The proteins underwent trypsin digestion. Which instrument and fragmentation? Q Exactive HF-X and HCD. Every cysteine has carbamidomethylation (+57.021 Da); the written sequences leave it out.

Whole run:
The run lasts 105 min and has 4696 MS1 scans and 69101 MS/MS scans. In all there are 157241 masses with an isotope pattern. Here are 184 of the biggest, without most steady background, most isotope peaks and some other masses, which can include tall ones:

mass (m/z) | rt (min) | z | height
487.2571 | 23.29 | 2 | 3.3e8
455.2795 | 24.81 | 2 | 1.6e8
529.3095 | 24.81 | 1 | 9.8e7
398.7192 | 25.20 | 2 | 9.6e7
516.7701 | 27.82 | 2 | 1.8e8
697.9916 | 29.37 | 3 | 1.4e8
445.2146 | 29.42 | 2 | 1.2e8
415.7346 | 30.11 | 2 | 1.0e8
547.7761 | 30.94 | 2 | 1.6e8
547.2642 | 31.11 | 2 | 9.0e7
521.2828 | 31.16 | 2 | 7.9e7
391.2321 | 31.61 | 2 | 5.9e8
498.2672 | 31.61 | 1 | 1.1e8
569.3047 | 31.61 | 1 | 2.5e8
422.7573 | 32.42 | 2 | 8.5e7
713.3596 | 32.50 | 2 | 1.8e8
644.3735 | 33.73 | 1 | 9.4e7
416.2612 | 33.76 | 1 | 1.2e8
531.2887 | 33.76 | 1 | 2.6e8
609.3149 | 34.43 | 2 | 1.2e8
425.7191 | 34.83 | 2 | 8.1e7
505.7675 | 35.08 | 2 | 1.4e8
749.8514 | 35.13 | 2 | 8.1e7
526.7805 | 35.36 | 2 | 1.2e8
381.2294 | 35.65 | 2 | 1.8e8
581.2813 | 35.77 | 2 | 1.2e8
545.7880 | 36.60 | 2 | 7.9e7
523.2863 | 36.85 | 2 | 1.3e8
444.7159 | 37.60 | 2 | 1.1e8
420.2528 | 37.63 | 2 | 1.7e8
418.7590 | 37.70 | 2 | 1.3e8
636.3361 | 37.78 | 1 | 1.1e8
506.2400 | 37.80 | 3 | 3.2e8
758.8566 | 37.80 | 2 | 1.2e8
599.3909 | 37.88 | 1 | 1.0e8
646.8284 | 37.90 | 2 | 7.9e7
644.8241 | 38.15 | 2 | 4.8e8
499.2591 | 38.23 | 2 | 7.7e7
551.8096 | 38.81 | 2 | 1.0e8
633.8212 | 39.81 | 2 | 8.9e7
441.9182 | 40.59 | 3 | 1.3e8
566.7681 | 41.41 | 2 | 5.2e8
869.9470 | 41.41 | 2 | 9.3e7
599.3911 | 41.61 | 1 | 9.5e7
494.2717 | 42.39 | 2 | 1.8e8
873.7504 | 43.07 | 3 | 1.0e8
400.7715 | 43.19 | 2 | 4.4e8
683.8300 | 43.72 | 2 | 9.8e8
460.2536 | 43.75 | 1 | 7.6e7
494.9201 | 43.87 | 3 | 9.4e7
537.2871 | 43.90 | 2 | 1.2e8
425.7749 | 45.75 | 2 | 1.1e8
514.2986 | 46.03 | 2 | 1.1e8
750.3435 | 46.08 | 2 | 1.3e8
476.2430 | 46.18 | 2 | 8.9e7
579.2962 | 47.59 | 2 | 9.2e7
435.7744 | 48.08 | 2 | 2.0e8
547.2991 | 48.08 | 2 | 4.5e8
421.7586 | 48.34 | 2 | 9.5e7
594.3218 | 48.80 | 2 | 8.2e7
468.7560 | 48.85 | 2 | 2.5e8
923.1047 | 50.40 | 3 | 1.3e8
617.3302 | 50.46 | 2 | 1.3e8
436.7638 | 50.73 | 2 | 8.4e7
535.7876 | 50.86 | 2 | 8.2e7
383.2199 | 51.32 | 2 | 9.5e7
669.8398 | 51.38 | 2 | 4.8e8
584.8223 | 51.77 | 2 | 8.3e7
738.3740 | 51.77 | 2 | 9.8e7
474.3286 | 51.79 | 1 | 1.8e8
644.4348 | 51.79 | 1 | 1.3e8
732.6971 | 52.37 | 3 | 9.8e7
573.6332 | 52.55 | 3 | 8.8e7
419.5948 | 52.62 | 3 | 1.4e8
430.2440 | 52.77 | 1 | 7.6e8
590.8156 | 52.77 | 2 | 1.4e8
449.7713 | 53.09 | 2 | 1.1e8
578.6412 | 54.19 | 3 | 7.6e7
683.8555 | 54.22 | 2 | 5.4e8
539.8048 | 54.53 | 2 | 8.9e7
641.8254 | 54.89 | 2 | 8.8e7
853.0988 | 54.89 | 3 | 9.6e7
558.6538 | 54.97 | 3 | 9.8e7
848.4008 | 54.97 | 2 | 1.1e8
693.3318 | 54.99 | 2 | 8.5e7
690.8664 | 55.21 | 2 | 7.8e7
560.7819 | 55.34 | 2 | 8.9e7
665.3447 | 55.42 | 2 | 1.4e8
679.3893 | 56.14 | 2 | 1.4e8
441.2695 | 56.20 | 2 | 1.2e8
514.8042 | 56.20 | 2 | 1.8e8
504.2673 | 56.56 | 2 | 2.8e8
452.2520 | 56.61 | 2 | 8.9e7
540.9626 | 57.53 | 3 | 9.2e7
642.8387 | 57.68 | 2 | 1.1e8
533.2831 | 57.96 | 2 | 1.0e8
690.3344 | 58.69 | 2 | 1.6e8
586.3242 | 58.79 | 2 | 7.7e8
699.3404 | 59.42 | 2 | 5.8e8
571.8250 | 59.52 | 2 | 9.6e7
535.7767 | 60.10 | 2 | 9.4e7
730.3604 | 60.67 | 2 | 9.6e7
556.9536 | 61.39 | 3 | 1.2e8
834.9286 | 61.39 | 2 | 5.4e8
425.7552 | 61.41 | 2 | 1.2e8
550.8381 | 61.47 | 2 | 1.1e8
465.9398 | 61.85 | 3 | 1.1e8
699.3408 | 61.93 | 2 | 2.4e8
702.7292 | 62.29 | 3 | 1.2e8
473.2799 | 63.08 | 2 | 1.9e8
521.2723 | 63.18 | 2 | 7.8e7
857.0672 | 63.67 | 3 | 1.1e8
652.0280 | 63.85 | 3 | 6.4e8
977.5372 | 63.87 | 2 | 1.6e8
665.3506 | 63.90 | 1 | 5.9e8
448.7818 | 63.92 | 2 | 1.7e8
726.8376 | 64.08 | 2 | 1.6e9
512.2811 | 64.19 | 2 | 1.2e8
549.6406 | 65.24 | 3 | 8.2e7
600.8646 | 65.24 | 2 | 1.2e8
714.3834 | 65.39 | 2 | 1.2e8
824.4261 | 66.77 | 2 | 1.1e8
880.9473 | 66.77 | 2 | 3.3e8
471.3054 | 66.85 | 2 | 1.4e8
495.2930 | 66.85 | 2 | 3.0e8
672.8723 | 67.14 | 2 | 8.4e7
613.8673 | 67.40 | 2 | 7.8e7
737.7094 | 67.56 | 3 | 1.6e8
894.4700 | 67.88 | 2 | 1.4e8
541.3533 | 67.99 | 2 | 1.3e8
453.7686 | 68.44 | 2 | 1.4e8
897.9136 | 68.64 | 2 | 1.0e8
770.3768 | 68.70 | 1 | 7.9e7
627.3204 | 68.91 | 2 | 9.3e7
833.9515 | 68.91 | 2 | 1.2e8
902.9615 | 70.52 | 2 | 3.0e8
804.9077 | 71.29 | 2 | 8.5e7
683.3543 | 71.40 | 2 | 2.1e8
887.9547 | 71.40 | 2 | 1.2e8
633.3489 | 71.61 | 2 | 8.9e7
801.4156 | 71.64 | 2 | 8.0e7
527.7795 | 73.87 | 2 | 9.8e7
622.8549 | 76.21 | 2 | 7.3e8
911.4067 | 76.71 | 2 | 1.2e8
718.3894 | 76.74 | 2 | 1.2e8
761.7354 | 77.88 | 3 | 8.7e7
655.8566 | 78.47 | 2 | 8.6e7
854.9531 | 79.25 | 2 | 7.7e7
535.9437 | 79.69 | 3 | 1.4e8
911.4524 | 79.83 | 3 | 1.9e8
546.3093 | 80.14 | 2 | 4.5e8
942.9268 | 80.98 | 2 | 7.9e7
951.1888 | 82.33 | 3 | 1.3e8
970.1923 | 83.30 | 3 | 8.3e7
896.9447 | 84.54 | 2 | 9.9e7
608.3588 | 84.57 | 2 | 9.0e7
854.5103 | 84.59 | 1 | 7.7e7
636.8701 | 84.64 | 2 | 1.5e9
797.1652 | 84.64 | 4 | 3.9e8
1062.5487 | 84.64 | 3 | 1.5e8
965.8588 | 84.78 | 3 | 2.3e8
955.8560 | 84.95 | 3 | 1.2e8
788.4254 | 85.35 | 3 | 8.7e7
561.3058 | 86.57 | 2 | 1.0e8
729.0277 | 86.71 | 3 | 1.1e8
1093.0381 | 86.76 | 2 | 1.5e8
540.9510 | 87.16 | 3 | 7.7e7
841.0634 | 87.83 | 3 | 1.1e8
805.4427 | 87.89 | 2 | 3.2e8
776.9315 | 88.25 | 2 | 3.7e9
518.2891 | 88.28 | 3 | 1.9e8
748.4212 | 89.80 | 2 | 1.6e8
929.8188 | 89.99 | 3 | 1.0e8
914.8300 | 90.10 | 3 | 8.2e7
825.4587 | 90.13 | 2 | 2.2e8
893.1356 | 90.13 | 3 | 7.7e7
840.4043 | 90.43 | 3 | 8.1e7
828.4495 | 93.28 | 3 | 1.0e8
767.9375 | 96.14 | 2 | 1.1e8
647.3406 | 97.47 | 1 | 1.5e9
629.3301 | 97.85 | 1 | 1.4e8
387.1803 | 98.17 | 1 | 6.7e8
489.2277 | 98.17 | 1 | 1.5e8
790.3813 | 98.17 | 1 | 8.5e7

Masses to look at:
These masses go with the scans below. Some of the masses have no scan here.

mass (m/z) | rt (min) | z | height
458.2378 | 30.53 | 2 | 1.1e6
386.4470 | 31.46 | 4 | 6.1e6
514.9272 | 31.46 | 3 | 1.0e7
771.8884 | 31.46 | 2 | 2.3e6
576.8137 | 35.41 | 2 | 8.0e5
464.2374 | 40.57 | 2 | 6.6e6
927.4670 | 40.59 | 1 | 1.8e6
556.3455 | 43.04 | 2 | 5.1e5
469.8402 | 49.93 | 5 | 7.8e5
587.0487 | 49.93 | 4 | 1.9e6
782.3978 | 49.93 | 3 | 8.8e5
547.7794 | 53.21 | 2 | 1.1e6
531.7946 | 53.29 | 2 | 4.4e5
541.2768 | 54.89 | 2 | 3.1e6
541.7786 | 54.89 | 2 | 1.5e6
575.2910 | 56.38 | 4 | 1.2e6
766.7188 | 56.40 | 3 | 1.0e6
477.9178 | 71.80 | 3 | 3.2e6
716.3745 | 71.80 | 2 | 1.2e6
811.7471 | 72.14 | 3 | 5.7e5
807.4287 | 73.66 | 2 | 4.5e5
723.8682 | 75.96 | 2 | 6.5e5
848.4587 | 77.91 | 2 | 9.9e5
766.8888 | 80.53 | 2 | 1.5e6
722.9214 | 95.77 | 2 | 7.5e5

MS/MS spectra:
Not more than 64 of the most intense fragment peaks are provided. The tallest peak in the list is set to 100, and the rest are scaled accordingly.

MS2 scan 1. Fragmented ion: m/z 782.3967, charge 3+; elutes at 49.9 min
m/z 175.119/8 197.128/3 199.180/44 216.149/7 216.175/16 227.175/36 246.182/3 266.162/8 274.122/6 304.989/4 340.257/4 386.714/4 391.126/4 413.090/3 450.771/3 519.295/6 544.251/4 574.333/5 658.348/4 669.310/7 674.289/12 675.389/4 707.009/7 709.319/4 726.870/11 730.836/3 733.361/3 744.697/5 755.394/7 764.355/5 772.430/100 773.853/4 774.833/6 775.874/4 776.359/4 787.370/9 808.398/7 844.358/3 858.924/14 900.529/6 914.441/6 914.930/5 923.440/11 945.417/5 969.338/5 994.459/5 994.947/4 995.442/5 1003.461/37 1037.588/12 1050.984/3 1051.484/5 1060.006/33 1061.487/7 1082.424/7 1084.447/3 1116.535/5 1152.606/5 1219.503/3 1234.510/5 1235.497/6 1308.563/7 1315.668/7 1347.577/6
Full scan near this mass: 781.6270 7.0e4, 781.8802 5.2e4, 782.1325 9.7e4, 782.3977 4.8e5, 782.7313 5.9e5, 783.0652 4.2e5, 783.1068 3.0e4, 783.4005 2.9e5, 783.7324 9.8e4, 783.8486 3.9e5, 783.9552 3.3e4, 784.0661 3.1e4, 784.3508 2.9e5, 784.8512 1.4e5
Labelled peaks: 175.119 y1, 199.180 a2, 227.175 b2, 266.162 int. HK, 274.122 int. LC, 340.257 b3, 386.714 y7 2+, 391.126 int. CET, 450.771 y8 2+, 519.295 y9 2+, 544.251 int. YDHK, 574.333 y5, 658.348 y11 2+, 669.310 y16 3+, 675.389 y6, 707.009 y17 3+, 726.870 y12 2+, 744.697 y18 3+, 755.394 y7-NH3, 772.430 y7, 787.370 b12 2+, 808.398 y13 2+, 858.924 y14 2+, 900.529 y8, 914.441 y15-H2O 2+, 914.930 y15-NH3 2+, 923.440 y15 2+, 994.459 y16-H2O 2+, 994.947 y16-NH3 2+, 995.442 y16-NH3 2+ M+1, 1003.461 y16 2+, 1037.588 y9, 1050.984 y17-H2O 2+, 1051.484 y17-NH3 2+, 1060.006 y17 2+, 1116.535 y18 2+, 1152.606 y10, 1315.668 y11
Interpretation: LLLCETYHYDHKPTATNLR
Reliability: 99%
Close rivals: -

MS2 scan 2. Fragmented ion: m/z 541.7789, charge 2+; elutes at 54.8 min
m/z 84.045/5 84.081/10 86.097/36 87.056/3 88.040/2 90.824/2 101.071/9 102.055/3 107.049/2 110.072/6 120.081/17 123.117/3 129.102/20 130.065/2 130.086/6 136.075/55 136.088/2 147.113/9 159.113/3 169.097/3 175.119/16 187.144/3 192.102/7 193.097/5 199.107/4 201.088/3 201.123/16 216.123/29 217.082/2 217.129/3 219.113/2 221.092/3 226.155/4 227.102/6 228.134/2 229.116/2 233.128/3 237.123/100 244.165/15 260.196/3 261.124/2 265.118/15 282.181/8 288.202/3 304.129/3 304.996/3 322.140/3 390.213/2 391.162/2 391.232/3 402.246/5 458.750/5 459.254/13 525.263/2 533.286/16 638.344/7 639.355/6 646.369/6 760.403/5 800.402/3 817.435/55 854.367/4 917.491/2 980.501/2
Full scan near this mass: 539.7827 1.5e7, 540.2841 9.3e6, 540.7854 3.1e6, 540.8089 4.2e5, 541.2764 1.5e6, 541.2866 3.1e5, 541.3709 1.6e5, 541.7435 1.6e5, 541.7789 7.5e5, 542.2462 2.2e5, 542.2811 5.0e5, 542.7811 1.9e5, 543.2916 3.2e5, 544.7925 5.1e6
Labelled peaks: 86.097 Imm-L/I, 87.056 Imm-N, 136.075 Imm-Y, 175.119 y1, 193.097 int. YG-CO, 221.092 int. YG, 228.134 int. NI, 237.123 a2, 265.118 b2, 288.202 y2, 304.129 b3-H2O, 322.140 b3, 402.246 y3, 533.286 y4, 646.369 y5, 800.402 y7-NH3, 817.435 y7, 980.501 y8
Interpretation: TYGNIMNIR as its M+1 isotope
Reliability: 99%
Close rivals: -

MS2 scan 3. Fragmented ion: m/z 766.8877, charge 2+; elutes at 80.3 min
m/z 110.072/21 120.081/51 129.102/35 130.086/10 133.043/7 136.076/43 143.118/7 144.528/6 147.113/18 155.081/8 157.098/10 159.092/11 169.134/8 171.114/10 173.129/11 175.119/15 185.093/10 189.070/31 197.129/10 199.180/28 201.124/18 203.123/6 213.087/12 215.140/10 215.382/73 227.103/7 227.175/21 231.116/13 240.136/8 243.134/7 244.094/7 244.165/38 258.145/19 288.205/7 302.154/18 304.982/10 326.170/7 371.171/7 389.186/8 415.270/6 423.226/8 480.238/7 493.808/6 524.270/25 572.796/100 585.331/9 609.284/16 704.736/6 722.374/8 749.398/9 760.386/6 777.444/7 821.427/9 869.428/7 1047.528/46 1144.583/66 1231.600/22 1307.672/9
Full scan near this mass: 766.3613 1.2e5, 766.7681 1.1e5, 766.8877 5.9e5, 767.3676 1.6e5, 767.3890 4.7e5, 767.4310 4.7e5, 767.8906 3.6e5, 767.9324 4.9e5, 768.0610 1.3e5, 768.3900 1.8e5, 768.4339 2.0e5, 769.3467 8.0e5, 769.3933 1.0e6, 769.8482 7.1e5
Labelled peaks: 120.081 Imm-F, 129.102 y1-H2O, 130.086 y1-NH3, 143.118 int. GL-CO, 147.113 y1, 157.098 int. SP-CO, 171.114 int. GL, 173.129 int. LS-CO, 185.093 int. SP, 189.070 b2, 201.124 int. LS, 215.140 int. IE-CO, 227.103 int. PE, 243.134 int. IE, 258.145 y2-H2O, 302.154 b3, 326.170 int. PEV, 371.171 b4-H2O, 389.186 b4, 423.226 y3, 480.238 y4, 524.270 y9 2+, 572.796 y10 2+, 609.284 y5, 722.374 y6, 821.427 y7, 1047.528 y9, 1144.583 y10, 1231.600 y11
Interpretation: MGLSPPEVIEGFEK
Reliability: 99%
Close rivals: -

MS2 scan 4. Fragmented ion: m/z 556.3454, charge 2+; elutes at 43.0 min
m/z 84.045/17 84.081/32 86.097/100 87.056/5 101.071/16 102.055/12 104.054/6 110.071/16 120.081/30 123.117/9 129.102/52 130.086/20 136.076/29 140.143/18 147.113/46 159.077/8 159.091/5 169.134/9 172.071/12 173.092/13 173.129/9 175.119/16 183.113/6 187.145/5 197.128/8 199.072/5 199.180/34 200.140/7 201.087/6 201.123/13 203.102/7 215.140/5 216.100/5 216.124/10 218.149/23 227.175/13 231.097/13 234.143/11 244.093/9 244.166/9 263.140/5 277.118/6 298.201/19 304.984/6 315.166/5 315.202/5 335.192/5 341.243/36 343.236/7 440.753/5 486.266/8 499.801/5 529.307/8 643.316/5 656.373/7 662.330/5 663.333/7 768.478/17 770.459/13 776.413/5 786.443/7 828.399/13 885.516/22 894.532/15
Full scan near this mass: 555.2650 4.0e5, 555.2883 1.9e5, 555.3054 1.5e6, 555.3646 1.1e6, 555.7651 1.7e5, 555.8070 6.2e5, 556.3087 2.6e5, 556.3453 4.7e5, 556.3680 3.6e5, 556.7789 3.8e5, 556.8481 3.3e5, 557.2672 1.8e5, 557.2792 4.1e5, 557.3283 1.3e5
Labelled peaks: 84.081 Imm-K-NH3, 86.097 Imm-L/I, 129.102 y1-H2O, 130.086 y1-NH3, 147.113 y1, 199.180 a2, 200.140 y2-H2O, 201.123 y2-NH3, 218.149 y2, 227.175 b2, 315.166 y3-H2O, 499.801 y9 2+, 786.443 y7, 885.516 y8, 894.532 b8
Interpretation: LIVSRPLDAK
Reliability: 85%
Close rivals: -

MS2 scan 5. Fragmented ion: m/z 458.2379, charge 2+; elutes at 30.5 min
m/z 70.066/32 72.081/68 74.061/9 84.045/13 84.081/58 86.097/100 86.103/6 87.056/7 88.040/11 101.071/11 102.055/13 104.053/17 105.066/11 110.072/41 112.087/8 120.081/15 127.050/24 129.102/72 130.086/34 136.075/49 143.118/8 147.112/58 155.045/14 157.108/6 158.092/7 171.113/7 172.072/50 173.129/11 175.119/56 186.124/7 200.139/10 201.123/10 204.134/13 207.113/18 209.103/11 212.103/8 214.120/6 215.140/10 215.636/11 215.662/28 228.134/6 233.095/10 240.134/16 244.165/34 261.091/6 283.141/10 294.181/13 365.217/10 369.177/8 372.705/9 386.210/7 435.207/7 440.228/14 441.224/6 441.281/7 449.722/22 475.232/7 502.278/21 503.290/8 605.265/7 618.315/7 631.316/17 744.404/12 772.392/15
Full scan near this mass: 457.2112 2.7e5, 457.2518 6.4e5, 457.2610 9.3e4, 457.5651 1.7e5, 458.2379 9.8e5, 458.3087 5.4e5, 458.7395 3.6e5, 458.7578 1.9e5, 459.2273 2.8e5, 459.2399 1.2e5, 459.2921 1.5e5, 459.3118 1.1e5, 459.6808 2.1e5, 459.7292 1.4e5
Labelled peaks: 84.045 Imm-E-H2O, 84.081 Imm-K-NH3, 86.097 Imm-L/I, 87.056 Imm-N, 102.055 Imm-E, 110.072 Imm-H, 120.081 Imm-F, 129.102 y1-H2O, 130.086 y1-NH3, 147.112 y1, 155.045 b2-NH3, 172.072 b2, 294.181 y2, 365.217 y3, 372.705 y6 2+, 449.722 parent-NH3 2+, 502.278 y4, 605.265 b6-NH3, 631.316 y5, 744.404 y6
Interpretation: GNLEHAFK
Reliability: 95%
Close rivals: -

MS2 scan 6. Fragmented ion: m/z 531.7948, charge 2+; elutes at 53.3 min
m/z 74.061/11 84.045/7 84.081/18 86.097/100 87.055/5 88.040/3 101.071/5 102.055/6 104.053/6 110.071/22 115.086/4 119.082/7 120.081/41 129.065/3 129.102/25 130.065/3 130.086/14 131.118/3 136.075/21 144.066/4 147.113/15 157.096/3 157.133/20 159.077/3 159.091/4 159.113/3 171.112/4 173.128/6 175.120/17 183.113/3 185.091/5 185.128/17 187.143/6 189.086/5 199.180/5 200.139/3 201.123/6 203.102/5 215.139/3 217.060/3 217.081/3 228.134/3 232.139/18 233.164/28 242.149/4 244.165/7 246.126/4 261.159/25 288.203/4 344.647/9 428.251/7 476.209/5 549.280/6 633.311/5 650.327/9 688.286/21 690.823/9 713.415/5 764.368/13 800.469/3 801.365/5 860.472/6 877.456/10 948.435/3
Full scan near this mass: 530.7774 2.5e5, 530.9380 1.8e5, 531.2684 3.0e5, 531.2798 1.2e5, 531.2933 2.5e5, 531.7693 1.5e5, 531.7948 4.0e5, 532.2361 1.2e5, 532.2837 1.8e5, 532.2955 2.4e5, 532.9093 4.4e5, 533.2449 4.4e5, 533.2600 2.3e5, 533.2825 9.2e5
Labelled peaks: 74.061 a1, 84.081 Imm-K-NH3, 120.081 Imm-F, 129.102 y1-H2O, 130.086 y1-NH3, 147.113 y1, 185.091 b2-H2O, 203.102 b2, 244.165 y2, 428.251 y4, 713.415 y7
Interpretation: TTFSVVPSPK
Reliability: 80%
Close rivals: -

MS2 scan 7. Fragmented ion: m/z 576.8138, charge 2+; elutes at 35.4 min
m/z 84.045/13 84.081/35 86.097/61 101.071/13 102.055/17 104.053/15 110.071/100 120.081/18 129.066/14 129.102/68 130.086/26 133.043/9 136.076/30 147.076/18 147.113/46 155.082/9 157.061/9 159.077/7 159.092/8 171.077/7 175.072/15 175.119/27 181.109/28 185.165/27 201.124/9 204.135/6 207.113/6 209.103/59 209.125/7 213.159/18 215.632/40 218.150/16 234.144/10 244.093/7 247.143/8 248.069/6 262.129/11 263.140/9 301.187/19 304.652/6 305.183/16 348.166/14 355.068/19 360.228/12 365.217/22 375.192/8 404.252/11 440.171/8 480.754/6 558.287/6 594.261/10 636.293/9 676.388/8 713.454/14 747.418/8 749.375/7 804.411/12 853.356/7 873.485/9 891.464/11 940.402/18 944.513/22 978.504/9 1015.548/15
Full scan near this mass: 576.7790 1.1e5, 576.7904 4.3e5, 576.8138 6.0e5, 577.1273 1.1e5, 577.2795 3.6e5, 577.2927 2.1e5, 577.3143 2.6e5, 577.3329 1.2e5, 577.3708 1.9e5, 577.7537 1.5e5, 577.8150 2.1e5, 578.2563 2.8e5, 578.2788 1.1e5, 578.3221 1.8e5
Labelled peaks: 84.081 Imm-K-NH3, 86.097 Imm-L/I, 110.071 Imm-H, 129.102 y1-H2O, 130.086 y1-NH3, 133.043 Imm-C(cam), 147.113 y1, 181.109 a2, 209.103 b2, 234.144 y2, 262.129 b3-H2O, 375.192 b7 2+, 404.252 y4, 440.171 b4, 636.293 b6, 713.454 y7, 749.375 b7, 873.485 y8, 944.513 y9
Interpretation: HAACPVIIGSK
Reliability: 99%
Close rivals: -

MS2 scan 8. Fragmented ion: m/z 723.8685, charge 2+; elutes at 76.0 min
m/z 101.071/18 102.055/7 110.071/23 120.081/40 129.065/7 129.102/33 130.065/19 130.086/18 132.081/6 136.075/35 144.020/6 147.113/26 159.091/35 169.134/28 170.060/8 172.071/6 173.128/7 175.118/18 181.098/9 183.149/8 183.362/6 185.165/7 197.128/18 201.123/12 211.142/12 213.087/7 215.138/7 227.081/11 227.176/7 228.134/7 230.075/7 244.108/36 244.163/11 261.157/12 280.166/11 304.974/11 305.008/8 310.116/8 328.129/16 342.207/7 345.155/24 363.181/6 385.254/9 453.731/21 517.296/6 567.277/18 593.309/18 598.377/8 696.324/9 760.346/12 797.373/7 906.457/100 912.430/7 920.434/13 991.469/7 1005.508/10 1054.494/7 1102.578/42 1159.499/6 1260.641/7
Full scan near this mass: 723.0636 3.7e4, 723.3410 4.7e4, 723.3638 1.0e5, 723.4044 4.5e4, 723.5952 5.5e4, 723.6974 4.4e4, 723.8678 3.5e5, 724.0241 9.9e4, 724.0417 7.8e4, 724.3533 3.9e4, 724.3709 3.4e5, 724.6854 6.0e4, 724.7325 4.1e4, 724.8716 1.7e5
Labelled peaks: 102.055 Imm-E, 120.081 Imm-F, 129.102 y1-H2O, 130.086 y1-NH3, 147.113 y1, 159.091 Imm-W, 169.134 int. PV-CO, 183.149 int. PL-CO, 197.128 int. PV, 211.142 int. PL, 244.108 b2, 345.155 b3, 363.181 y3, 453.731 y8 2+, 567.277 y5, 593.309 y11-H2O 2+, 696.324 y6, 906.457 y8, 1102.578 y10, 1260.641 y12
Interpretation: WGTPVPLEGFTDK
Reliability: 99%
Close rivals: -

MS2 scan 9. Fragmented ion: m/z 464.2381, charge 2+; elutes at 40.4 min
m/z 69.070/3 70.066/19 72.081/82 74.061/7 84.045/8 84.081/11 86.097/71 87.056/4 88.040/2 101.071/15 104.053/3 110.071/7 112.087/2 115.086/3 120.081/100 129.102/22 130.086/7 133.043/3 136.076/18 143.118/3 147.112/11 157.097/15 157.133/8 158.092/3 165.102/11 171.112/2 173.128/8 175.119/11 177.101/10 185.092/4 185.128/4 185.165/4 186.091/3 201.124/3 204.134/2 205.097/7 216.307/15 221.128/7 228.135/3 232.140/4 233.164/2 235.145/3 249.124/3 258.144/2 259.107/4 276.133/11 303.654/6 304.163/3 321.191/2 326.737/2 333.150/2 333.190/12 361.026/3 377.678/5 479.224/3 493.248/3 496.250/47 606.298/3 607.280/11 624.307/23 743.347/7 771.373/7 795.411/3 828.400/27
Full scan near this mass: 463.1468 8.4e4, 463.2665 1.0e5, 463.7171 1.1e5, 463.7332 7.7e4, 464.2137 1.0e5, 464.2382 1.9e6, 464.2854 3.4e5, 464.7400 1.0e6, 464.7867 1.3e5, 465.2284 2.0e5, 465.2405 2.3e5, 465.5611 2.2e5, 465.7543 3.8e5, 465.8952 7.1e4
Labelled peaks: 72.081 Imm-V, 74.061 Imm-T, 84.045 Imm-Q-NH3, 101.071 Imm-Q, 112.087 Imm-R-NH3, 120.081 Imm-F, 129.102 a2, 136.076 Imm-Y, 157.097 b2, 158.092 y1-NH3, 175.119 y1, 177.101 int. GF-CO, 205.097 int. GF, 232.140 y2, 276.133 int. FQ, 303.654 y5-H2O 2+, 304.163 b3, 333.190 y3, 377.678 y6-NH3 2+, 479.224 y4-NH3, 496.250 y4, 606.298 y5-H2O, 607.280 y5-NH3, 624.307 y5, 771.373 y6, 828.400 y7
Interpretation: VGFQYTGR
Reliability: 99%
Close rivals: -

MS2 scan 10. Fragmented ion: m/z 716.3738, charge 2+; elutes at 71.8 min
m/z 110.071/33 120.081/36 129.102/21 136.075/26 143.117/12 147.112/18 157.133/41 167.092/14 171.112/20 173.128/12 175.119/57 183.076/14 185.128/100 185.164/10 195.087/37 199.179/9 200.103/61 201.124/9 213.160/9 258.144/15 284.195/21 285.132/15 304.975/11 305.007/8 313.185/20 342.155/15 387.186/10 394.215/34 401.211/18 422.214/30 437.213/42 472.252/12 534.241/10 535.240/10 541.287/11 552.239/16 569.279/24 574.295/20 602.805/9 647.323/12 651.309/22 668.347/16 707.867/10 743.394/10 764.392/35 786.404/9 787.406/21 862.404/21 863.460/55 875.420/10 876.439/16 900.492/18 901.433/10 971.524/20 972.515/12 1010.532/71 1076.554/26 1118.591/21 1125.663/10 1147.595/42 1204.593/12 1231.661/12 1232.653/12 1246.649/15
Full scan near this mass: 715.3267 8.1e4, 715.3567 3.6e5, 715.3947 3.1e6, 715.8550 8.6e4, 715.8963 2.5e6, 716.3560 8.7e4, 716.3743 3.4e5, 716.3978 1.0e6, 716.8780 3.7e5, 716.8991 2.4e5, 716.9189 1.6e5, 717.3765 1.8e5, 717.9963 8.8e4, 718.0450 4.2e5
Labelled peaks: 110.071 Imm-H, 120.081 Imm-F, 175.119 y1, 342.155 int. GHF, 394.215 a5, 422.214 b5, 437.213 y3, 541.287 a6, 552.239 y4, 569.279 b6, 574.295 y9 2+, 602.805 y10 2+, 651.309 y5, 668.347 b7, 707.867 parent-NH3 2+, 764.392 y6, 863.460 y7, 1010.532 y8, 1147.595 y9, 1204.593 y10
Interpretation: AGVGHFVLVDFDR
Reliability: 99%
Close rivals: -

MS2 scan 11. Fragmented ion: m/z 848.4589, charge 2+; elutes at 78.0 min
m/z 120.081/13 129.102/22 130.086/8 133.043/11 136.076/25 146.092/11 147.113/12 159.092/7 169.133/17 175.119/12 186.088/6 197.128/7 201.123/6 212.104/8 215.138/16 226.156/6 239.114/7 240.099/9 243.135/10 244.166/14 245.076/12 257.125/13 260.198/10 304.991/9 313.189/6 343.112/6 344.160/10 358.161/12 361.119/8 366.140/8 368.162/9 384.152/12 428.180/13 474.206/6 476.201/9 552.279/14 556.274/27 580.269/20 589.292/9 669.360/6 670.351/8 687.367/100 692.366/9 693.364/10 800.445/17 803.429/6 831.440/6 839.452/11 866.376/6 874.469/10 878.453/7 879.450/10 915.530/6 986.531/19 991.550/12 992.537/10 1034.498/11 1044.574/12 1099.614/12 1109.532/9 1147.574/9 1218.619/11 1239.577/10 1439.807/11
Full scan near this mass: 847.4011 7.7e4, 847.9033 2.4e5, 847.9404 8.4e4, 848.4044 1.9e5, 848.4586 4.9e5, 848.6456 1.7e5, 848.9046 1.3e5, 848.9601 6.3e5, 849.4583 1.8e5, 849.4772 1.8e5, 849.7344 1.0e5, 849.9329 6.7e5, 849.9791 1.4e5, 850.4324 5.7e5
Labelled peaks: 159.092 Imm-W, 169.133 int. PV-CO, 197.128 int. PV, 239.114 b2-H2O, 240.099 b2-NH3, 257.125 b2, 260.198 y2, 344.160 b3, 384.152 b4-NH3, 428.180 int. PSNE, 556.274 int. PSNEK, 580.269 b6-NH3, 669.360 y6-H2O, 670.351 y6-NH3, 687.367 y6, 692.366 b7-H2O, 693.364 b7-NH3, 800.445 y7, 839.452 parent-H2O 2+, 878.453 b8-H2O, 879.450 b8-NH3, 986.531 y8, 991.550 b9-H2O, 1099.614 y9, 1439.807 y13
Interpretation: QQSGPVIWIPSNEKL
Reliability: 99%
Close rivals: -

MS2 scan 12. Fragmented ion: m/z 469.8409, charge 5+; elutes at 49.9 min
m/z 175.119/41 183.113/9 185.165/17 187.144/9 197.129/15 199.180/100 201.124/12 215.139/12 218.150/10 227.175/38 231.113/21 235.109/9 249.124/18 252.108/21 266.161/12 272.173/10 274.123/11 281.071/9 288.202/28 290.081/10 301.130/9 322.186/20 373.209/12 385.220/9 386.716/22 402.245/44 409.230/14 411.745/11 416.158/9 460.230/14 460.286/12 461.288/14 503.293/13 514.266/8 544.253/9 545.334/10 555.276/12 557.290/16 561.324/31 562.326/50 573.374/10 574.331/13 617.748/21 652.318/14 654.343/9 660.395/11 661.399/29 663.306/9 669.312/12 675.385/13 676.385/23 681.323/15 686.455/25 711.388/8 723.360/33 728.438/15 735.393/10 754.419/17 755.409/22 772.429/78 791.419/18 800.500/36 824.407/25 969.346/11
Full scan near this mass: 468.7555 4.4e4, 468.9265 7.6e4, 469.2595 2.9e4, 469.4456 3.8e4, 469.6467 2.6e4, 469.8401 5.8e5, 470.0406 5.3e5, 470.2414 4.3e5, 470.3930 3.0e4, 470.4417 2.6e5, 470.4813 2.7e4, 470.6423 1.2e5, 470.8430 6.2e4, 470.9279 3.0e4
Same neutral mass as scan 1, at another charge and at about the same time. Recurring here: scan 1's b2, y1, y5, y7, y7 2+ and y16 3+.
Labelled peaks: 175.119 y1, 199.180 a2, 227.175 b2, 288.202 y2, 385.220 y3-NH3, 386.716 y7 2+, 402.245 y3, 416.158 int. HYD, 503.293 y4, 544.253 int. YDHK, 574.331 y5, 669.312 y16 3+, 754.419 y7-H2O, 755.409 y7-NH3, 772.429 y7
Interpretation: LLLCETYHYDHKPTATNLR
Reliability: 99%
Close rivals: -

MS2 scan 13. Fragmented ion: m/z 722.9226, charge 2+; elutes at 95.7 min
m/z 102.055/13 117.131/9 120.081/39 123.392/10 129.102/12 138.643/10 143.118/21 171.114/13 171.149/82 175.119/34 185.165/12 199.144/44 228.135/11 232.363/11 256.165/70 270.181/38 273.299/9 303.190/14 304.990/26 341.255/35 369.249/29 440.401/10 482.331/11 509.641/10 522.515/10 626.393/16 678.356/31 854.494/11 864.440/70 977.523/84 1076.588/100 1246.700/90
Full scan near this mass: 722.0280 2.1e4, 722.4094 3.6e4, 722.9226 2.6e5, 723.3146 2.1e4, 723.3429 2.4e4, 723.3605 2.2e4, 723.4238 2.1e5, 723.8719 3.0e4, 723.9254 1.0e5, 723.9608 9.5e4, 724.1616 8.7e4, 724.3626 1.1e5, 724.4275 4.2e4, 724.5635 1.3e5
Labelled peaks: 102.055 Imm-E, 120.081 Imm-F, 143.118 int. GI-CO, 171.114 int. GI, 171.149 a2, 175.119 y1, 199.144 b2, 228.135 int. NI, 256.165 b3, 270.181 int. VGI, 341.255 a4, 369.249 b4, 678.356 y5, 864.440 y6, 977.523 y7, 1076.588 y8, 1246.700 y10
Interpretation: VVGIVLWNIFER
Reliability: 95%
Close rivals: -

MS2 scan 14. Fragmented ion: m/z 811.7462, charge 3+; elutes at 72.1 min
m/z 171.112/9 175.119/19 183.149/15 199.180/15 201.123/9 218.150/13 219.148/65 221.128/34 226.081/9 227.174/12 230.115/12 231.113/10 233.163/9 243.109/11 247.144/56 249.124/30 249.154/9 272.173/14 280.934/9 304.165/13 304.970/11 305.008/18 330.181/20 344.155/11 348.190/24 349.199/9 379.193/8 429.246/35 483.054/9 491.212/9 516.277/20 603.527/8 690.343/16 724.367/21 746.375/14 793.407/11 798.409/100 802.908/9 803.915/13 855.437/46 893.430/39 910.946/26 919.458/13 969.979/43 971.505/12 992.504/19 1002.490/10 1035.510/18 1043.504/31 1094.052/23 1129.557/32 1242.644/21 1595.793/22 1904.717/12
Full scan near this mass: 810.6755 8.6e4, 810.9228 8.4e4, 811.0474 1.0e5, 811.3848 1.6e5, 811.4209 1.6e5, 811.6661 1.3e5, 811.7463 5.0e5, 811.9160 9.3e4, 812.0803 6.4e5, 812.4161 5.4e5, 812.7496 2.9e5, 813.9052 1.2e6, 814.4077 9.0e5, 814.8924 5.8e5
Labelled peaks: 201.123 y2-NH3, 218.150 y2, 219.148 a2, 221.128 int. FT-CO, 230.115 int. TQ, 231.113 int. FT-H2O, 243.109 int. QN, 247.144 b2, 249.124 int. FT, 330.181 b3-H2O, 344.155 int. TQN, 348.190 b3, 429.246 y4, 516.277 y5, 724.367 b6, 746.375 y7, 798.409 y14 2+, 855.437 y15 2+, 893.430 y8, 910.946 y16-NH3 2+, 919.458 y16 2+, 969.979 y17 2+, 992.504 y9, 1043.504 y18 2+, 1094.052 y19 2+, 1129.557 y10, 1242.644 y11, 1595.793 y14
Interpretation: VFTFTQNPQQLHVFETSPNAK
Reliability: 99%
Close rivals: -

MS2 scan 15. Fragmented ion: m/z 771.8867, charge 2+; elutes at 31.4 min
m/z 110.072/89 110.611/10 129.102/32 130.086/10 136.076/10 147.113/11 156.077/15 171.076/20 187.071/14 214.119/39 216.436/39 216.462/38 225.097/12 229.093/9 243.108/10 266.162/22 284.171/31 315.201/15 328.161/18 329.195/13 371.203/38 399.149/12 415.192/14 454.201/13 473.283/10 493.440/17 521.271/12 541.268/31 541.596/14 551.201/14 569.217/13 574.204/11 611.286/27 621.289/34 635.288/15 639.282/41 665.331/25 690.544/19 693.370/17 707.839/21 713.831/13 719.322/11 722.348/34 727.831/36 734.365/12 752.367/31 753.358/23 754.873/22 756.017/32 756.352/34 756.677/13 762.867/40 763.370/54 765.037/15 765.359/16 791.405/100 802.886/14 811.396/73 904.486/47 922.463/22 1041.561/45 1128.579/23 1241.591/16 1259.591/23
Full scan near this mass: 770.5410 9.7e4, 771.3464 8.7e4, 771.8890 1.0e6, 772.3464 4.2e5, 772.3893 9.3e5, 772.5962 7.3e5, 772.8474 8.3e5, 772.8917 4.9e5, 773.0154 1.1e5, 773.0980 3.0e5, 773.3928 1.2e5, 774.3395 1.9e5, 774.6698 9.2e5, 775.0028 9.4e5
Labelled peaks: 110.072 Imm-H, 129.102 y1-H2O, 130.086 y1-NH3, 136.076 Imm-Y, 147.113 y1, 214.119 b2, 225.097 int. SH, 229.093 int. NN, 266.162 y2-H2O, 284.171 y2, 328.161 b3, 371.203 y3, 415.192 b4, 521.271 y9 2+, 611.286 a6, 621.289 y5, 639.282 b6, 665.331 y12 2+, 713.831 y13-NH3 2+, 722.348 y13 2+, 734.365 b7-H2O, 752.367 b7, 762.867 parent-H2O 2+, 763.370 parent-NH3 2+, 791.405 y7, 904.486 y8, 922.463 b9, 1041.561 y9, 1128.579 y10, 1241.591 b12-H2O, 1259.591 b12
Interpretation: VNNSSHIGLSYSHK
Reliability: 99%
Close rivals: -

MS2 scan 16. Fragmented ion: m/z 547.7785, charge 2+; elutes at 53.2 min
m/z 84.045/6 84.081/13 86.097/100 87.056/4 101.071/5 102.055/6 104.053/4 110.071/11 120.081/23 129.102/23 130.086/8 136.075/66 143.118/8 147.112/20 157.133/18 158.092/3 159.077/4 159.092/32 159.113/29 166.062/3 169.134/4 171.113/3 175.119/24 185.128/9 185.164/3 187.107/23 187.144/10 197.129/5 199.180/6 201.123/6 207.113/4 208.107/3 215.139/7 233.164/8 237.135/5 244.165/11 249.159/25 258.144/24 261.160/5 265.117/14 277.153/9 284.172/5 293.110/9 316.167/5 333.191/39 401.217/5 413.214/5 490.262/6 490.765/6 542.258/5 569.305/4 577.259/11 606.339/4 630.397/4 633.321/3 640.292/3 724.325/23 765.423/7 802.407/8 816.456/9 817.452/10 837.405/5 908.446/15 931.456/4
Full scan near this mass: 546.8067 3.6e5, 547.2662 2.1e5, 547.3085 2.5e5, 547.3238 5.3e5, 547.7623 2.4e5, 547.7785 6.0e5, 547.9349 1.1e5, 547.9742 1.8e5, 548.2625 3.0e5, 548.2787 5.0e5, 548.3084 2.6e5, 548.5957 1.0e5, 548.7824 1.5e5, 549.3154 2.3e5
Labelled peaks: 84.045 Imm-E-H2O, 86.097 Imm-L/I, 102.055 Imm-E, 120.081 Imm-F, 158.092 y1-NH3, 159.113 a2, 175.119 y1, 187.107 b2, 258.144 b3, 577.259 y5, 724.325 y6, 837.405 y7, 908.446 y8
Interpretation: SVAIFSEADR
Reliability: 80%
Close rivals: -

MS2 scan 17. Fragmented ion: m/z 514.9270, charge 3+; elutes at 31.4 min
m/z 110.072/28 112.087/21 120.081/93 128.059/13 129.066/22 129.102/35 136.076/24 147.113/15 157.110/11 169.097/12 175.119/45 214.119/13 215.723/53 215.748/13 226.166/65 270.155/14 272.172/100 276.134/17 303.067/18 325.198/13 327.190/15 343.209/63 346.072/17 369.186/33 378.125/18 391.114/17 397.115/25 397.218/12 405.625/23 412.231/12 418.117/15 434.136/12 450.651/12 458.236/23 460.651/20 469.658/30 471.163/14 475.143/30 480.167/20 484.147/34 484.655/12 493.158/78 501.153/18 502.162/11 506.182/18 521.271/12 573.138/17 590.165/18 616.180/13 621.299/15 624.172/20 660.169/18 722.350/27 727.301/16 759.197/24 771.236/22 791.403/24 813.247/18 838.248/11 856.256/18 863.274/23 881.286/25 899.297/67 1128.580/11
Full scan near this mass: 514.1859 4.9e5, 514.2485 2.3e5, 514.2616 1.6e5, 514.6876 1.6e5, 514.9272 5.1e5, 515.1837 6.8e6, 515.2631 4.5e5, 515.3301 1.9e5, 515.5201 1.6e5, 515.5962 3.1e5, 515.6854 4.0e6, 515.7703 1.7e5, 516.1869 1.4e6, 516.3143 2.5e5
The same neutral mass as scan 15, at another charge and at about the same time. The peaks in common include that scan's b2, y1, y5, y7, y9 2+, y10 and y13 2+.
Labelled peaks: 110.072 Imm-H, 129.102 y1-H2O, 136.076 Imm-Y, 147.113 y1, 214.119 b2, 521.271 y9 2+, 621.299 y5, 722.350 y13 2+, 791.403 y7, 1128.580 y10
Interpretation: VNNSSHIGLSYSHK
Reliability: 90%
Close rivals: -

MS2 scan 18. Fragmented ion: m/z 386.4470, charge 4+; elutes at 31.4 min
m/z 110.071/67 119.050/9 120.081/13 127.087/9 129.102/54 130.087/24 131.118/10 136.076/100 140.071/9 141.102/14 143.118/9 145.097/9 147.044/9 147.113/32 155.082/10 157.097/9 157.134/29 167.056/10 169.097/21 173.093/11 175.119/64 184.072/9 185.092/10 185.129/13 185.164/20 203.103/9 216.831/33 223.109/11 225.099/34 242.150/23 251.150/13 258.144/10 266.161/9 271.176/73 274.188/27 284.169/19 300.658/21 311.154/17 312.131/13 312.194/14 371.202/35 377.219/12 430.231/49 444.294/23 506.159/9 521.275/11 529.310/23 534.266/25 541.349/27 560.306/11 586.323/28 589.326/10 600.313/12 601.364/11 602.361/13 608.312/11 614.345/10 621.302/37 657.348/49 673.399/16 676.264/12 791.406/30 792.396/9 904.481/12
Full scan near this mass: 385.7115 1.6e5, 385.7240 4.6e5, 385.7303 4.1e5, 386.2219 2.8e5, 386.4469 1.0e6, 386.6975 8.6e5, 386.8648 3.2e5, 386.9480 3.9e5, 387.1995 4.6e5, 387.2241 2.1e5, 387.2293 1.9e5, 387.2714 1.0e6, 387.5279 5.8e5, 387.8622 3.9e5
Same neutral mass as scan 15, in a different charge state and at about the same time. Shared peaks include scan 15's y1, y2, y3, y5, y7, y8 and y9 2+.
Labelled peaks: 110.071 Imm-H, 129.102 y1-H2O, 130.087 y1-NH3, 136.076 Imm-Y, 147.113 y1, 258.144 int. GLS, 266.161 y2-H2O, 284.169 y2, 311.154 y5 2+, 312.131 int. SSH, 371.202 y3, 521.275 y9 2+, 534.266 y4, 608.312 y11 2+, 621.302 y5, 791.406 y7, 904.481 y8
Interpretation: VNNSSHIGLSYSHK
Reliability: 99%
Close rivals: -

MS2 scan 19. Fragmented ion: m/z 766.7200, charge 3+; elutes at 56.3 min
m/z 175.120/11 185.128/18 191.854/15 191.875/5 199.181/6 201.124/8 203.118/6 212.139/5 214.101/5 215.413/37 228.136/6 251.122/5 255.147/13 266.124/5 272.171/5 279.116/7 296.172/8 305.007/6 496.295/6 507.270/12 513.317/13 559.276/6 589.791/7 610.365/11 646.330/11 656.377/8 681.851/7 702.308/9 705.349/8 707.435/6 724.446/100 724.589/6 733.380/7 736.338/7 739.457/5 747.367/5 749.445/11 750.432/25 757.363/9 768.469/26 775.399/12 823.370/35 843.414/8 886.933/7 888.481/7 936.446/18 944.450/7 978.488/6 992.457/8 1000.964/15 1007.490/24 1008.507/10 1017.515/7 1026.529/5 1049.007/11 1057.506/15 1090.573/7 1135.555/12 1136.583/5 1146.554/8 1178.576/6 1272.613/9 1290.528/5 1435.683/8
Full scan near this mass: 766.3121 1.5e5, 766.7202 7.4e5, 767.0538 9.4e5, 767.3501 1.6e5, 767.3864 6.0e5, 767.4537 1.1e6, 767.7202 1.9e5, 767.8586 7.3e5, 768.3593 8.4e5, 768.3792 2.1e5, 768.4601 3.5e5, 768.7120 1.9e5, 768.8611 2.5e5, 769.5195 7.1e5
Labelled peaks: 175.120 y1, 185.128 b2, 507.270 y4, 559.276 y10-H2O 2+, 646.330 b11 2+, 681.851 b12 2+, 705.349 y18 3+, 736.338 y6, 823.370 y7, 843.414 y14 2+, 886.933 y15 2+, 936.446 y8, 992.457 y17-NH3 2+, 1000.964 y17 2+, 1007.490 y9, 1008.507 b9-H2O, 1026.529 b9, 1049.007 y18-NH3 2+, 1057.506 y18 2+, 1135.555 y10, 1146.554 b10-NH3, 1272.613 y11, 1435.683 y12
Interpretation: ALLNNSHLYHQAISNDFANR
Reliability: 99%
Close rivals: -

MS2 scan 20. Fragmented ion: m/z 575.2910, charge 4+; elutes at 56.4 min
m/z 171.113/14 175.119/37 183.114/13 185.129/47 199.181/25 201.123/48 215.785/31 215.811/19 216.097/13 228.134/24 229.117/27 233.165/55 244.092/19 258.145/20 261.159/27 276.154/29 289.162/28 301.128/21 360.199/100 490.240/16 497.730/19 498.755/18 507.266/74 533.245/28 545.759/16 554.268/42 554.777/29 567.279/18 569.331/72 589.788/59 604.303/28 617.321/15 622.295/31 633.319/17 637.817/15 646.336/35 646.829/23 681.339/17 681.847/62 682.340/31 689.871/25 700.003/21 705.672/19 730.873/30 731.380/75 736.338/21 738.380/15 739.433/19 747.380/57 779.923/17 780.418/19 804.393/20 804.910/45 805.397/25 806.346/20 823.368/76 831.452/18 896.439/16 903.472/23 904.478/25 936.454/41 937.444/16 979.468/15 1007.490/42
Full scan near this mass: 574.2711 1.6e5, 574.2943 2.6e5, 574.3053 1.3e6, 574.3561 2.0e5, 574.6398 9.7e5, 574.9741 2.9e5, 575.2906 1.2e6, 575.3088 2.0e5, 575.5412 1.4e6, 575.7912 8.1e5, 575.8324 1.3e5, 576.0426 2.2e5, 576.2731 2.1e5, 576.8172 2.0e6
Same neutral mass as scan 19, in a different charge state and at about the same time. Recurring here: scan 19's b11 2+, b12 2+, y1, y4, y6, y7, y8 and y9.
Labelled peaks: 175.119 y1, 185.129 b2, 289.162 y2, 360.199 y3, 490.240 y4-NH3, 507.266 y4, 622.295 y5, 637.817 b11-NH3 2+, 646.336 b11 2+, 681.847 b12 2+, 736.338 y6, 806.346 y7-NH3, 823.368 y7, 896.439 b16 2+, 936.454 y8, 1007.490 y9
Interpretation: ALLNNSHLYHQAISNDFANR
Reliability: 99%
Close rivals: -

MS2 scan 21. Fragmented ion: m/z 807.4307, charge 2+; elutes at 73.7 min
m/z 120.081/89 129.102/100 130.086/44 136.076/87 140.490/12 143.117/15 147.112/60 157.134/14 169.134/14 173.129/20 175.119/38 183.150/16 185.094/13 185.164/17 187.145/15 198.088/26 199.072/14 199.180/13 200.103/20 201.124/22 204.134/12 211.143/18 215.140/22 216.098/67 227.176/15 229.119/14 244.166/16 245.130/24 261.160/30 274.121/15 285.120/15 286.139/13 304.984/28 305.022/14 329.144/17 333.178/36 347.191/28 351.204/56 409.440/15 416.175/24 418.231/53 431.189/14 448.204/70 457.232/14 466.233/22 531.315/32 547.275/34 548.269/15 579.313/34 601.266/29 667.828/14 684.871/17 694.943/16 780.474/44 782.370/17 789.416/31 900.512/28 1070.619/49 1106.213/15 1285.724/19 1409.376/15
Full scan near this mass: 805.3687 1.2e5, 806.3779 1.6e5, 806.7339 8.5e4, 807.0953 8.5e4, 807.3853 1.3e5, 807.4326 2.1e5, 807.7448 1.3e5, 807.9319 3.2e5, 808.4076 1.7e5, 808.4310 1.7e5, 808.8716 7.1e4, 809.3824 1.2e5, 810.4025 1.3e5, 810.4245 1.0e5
Labelled peaks: 129.102 y1-H2O, 130.086 y1-NH3, 147.112 y1, 329.144 b3, 347.191 y3, 416.175 b4, 418.231 y4, 431.189 int. SQSQ, 531.315 y5, 601.266 b6, 900.512 y8, 1070.619 y10, 1285.724 y12
Interpretation: [+42.0106]-ASQSQGIQQLLAAEK
Reliability: 99%
Close rivals: -

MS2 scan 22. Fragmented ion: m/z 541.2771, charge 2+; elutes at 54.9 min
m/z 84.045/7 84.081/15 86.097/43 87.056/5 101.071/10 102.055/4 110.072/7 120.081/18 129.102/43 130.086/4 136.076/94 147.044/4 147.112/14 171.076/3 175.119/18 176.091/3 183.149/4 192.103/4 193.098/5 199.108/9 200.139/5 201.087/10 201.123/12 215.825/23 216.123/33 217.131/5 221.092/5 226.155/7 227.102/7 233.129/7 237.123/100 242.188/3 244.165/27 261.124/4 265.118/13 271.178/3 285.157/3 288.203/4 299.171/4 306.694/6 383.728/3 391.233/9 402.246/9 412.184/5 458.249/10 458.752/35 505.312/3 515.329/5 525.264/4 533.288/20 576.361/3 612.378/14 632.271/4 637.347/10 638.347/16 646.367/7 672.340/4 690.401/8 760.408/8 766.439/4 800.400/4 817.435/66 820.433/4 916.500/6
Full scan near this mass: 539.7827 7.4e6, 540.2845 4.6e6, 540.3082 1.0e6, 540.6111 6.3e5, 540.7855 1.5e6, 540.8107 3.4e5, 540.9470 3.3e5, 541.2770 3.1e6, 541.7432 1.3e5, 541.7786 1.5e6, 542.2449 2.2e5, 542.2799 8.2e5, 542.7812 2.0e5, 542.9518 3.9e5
Labelled peaks: 86.097 Imm-L/I, 87.056 Imm-N, 136.076 Imm-Y, 175.119 y1, 193.098 int. YG-CO, 221.092 int. YG, 237.123 a2, 265.118 b2, 271.178 y2-NH3, 285.157 int. GNI, 288.203 y2, 402.246 y3, 533.288 y4, 646.367 y5, 760.408 y6, 817.435 y7
Interpretation: TYGNIMNIR
Reliability: 99%
Close rivals: -

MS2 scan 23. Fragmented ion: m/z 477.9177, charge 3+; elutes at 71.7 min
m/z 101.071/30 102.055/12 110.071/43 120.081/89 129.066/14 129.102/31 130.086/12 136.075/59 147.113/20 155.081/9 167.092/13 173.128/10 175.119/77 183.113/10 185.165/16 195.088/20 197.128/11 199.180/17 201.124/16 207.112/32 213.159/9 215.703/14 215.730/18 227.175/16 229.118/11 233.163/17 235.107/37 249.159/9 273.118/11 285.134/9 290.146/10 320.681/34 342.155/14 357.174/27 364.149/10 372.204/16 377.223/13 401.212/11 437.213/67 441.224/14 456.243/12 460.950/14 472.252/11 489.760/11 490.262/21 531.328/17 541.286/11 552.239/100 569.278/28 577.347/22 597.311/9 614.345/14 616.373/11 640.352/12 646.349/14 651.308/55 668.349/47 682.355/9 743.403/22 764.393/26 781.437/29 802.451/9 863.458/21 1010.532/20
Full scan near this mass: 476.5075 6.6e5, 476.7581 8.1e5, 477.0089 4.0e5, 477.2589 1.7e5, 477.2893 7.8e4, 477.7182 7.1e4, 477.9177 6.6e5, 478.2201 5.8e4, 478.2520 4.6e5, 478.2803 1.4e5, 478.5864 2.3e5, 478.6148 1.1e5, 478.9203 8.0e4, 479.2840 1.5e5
The same neutral mass as scan 10, in a different charge state and at about the same time. Shared peaks include scan 10's b7, y1, y3, y4, y5, y6, y7 and y8.
Labelled peaks: 101.071 a2, 110.071 Imm-H, 120.081 Imm-F, 129.066 b2, 175.119 y1, 185.165 int. VL-CO, 213.159 int. VL, 273.118 y2-NH3, 285.134 int. HF, 290.146 y2, 342.155 int. GHF, 437.213 y3, 441.224 int. VGHF, 541.286 a6, 552.239 y4, 569.278 b6, 640.352 a7, 651.308 y5, 668.349 b7, 764.393 y6, 781.437 b8, 863.458 y7, 1010.532 y8
Interpretation: AGVGHFVLVDFDR
Reliability: 99%
Close rivals: -
Probably co-isolated: GHLGLVIPDGVSIR [z=3] - 195.088 b2, 531.328 y5, 577.347 b6, 646.349 y6, 743.403 y7

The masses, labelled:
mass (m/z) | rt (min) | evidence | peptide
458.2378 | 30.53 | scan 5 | GNLEHAFK
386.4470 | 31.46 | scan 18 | VNNSSHIGLSYSHK
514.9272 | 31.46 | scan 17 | VNNSSHIGLSYSHK
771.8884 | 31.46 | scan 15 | VNNSSHIGLSYSHK
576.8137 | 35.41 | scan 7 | HAACPVIIGSK
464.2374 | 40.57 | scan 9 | VGFQYTGR
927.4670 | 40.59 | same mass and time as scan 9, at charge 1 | VGFQYTGR
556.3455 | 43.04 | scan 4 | LIVSRPLDAK
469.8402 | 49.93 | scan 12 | LLLCETYHYDHKPTATNLR
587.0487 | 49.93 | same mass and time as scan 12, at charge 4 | LLLCETYHYDHKPTATNLR
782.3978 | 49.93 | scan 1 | LLLCETYHYDHKPTATNLR
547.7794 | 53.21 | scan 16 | SVAIFSEADR (uncertain)
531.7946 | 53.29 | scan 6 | TTFSVVPSPK (uncertain)
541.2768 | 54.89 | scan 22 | TYGNIMNIR
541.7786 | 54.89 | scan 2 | TYGNIMNIR as its M+1 isotope
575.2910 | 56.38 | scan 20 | ALLNNSHLYHQAISNDFANR
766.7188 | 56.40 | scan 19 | ALLNNSHLYHQAISNDFANR
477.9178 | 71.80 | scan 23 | AGVGHFVLVDFDR
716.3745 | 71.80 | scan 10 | AGVGHFVLVDFDR
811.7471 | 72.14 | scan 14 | VFTFTQNPQQLHVFETSPNAK
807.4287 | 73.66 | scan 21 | [+42.0106]-ASQSQGIQQLLAAEK
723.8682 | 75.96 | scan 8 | WGTPVPLEGFTDK
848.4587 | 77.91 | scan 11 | QQSGPVIWIPSNEKL
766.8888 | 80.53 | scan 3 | MGLSPPEVIEGFEK
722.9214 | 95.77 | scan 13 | VVGIVLWNIFER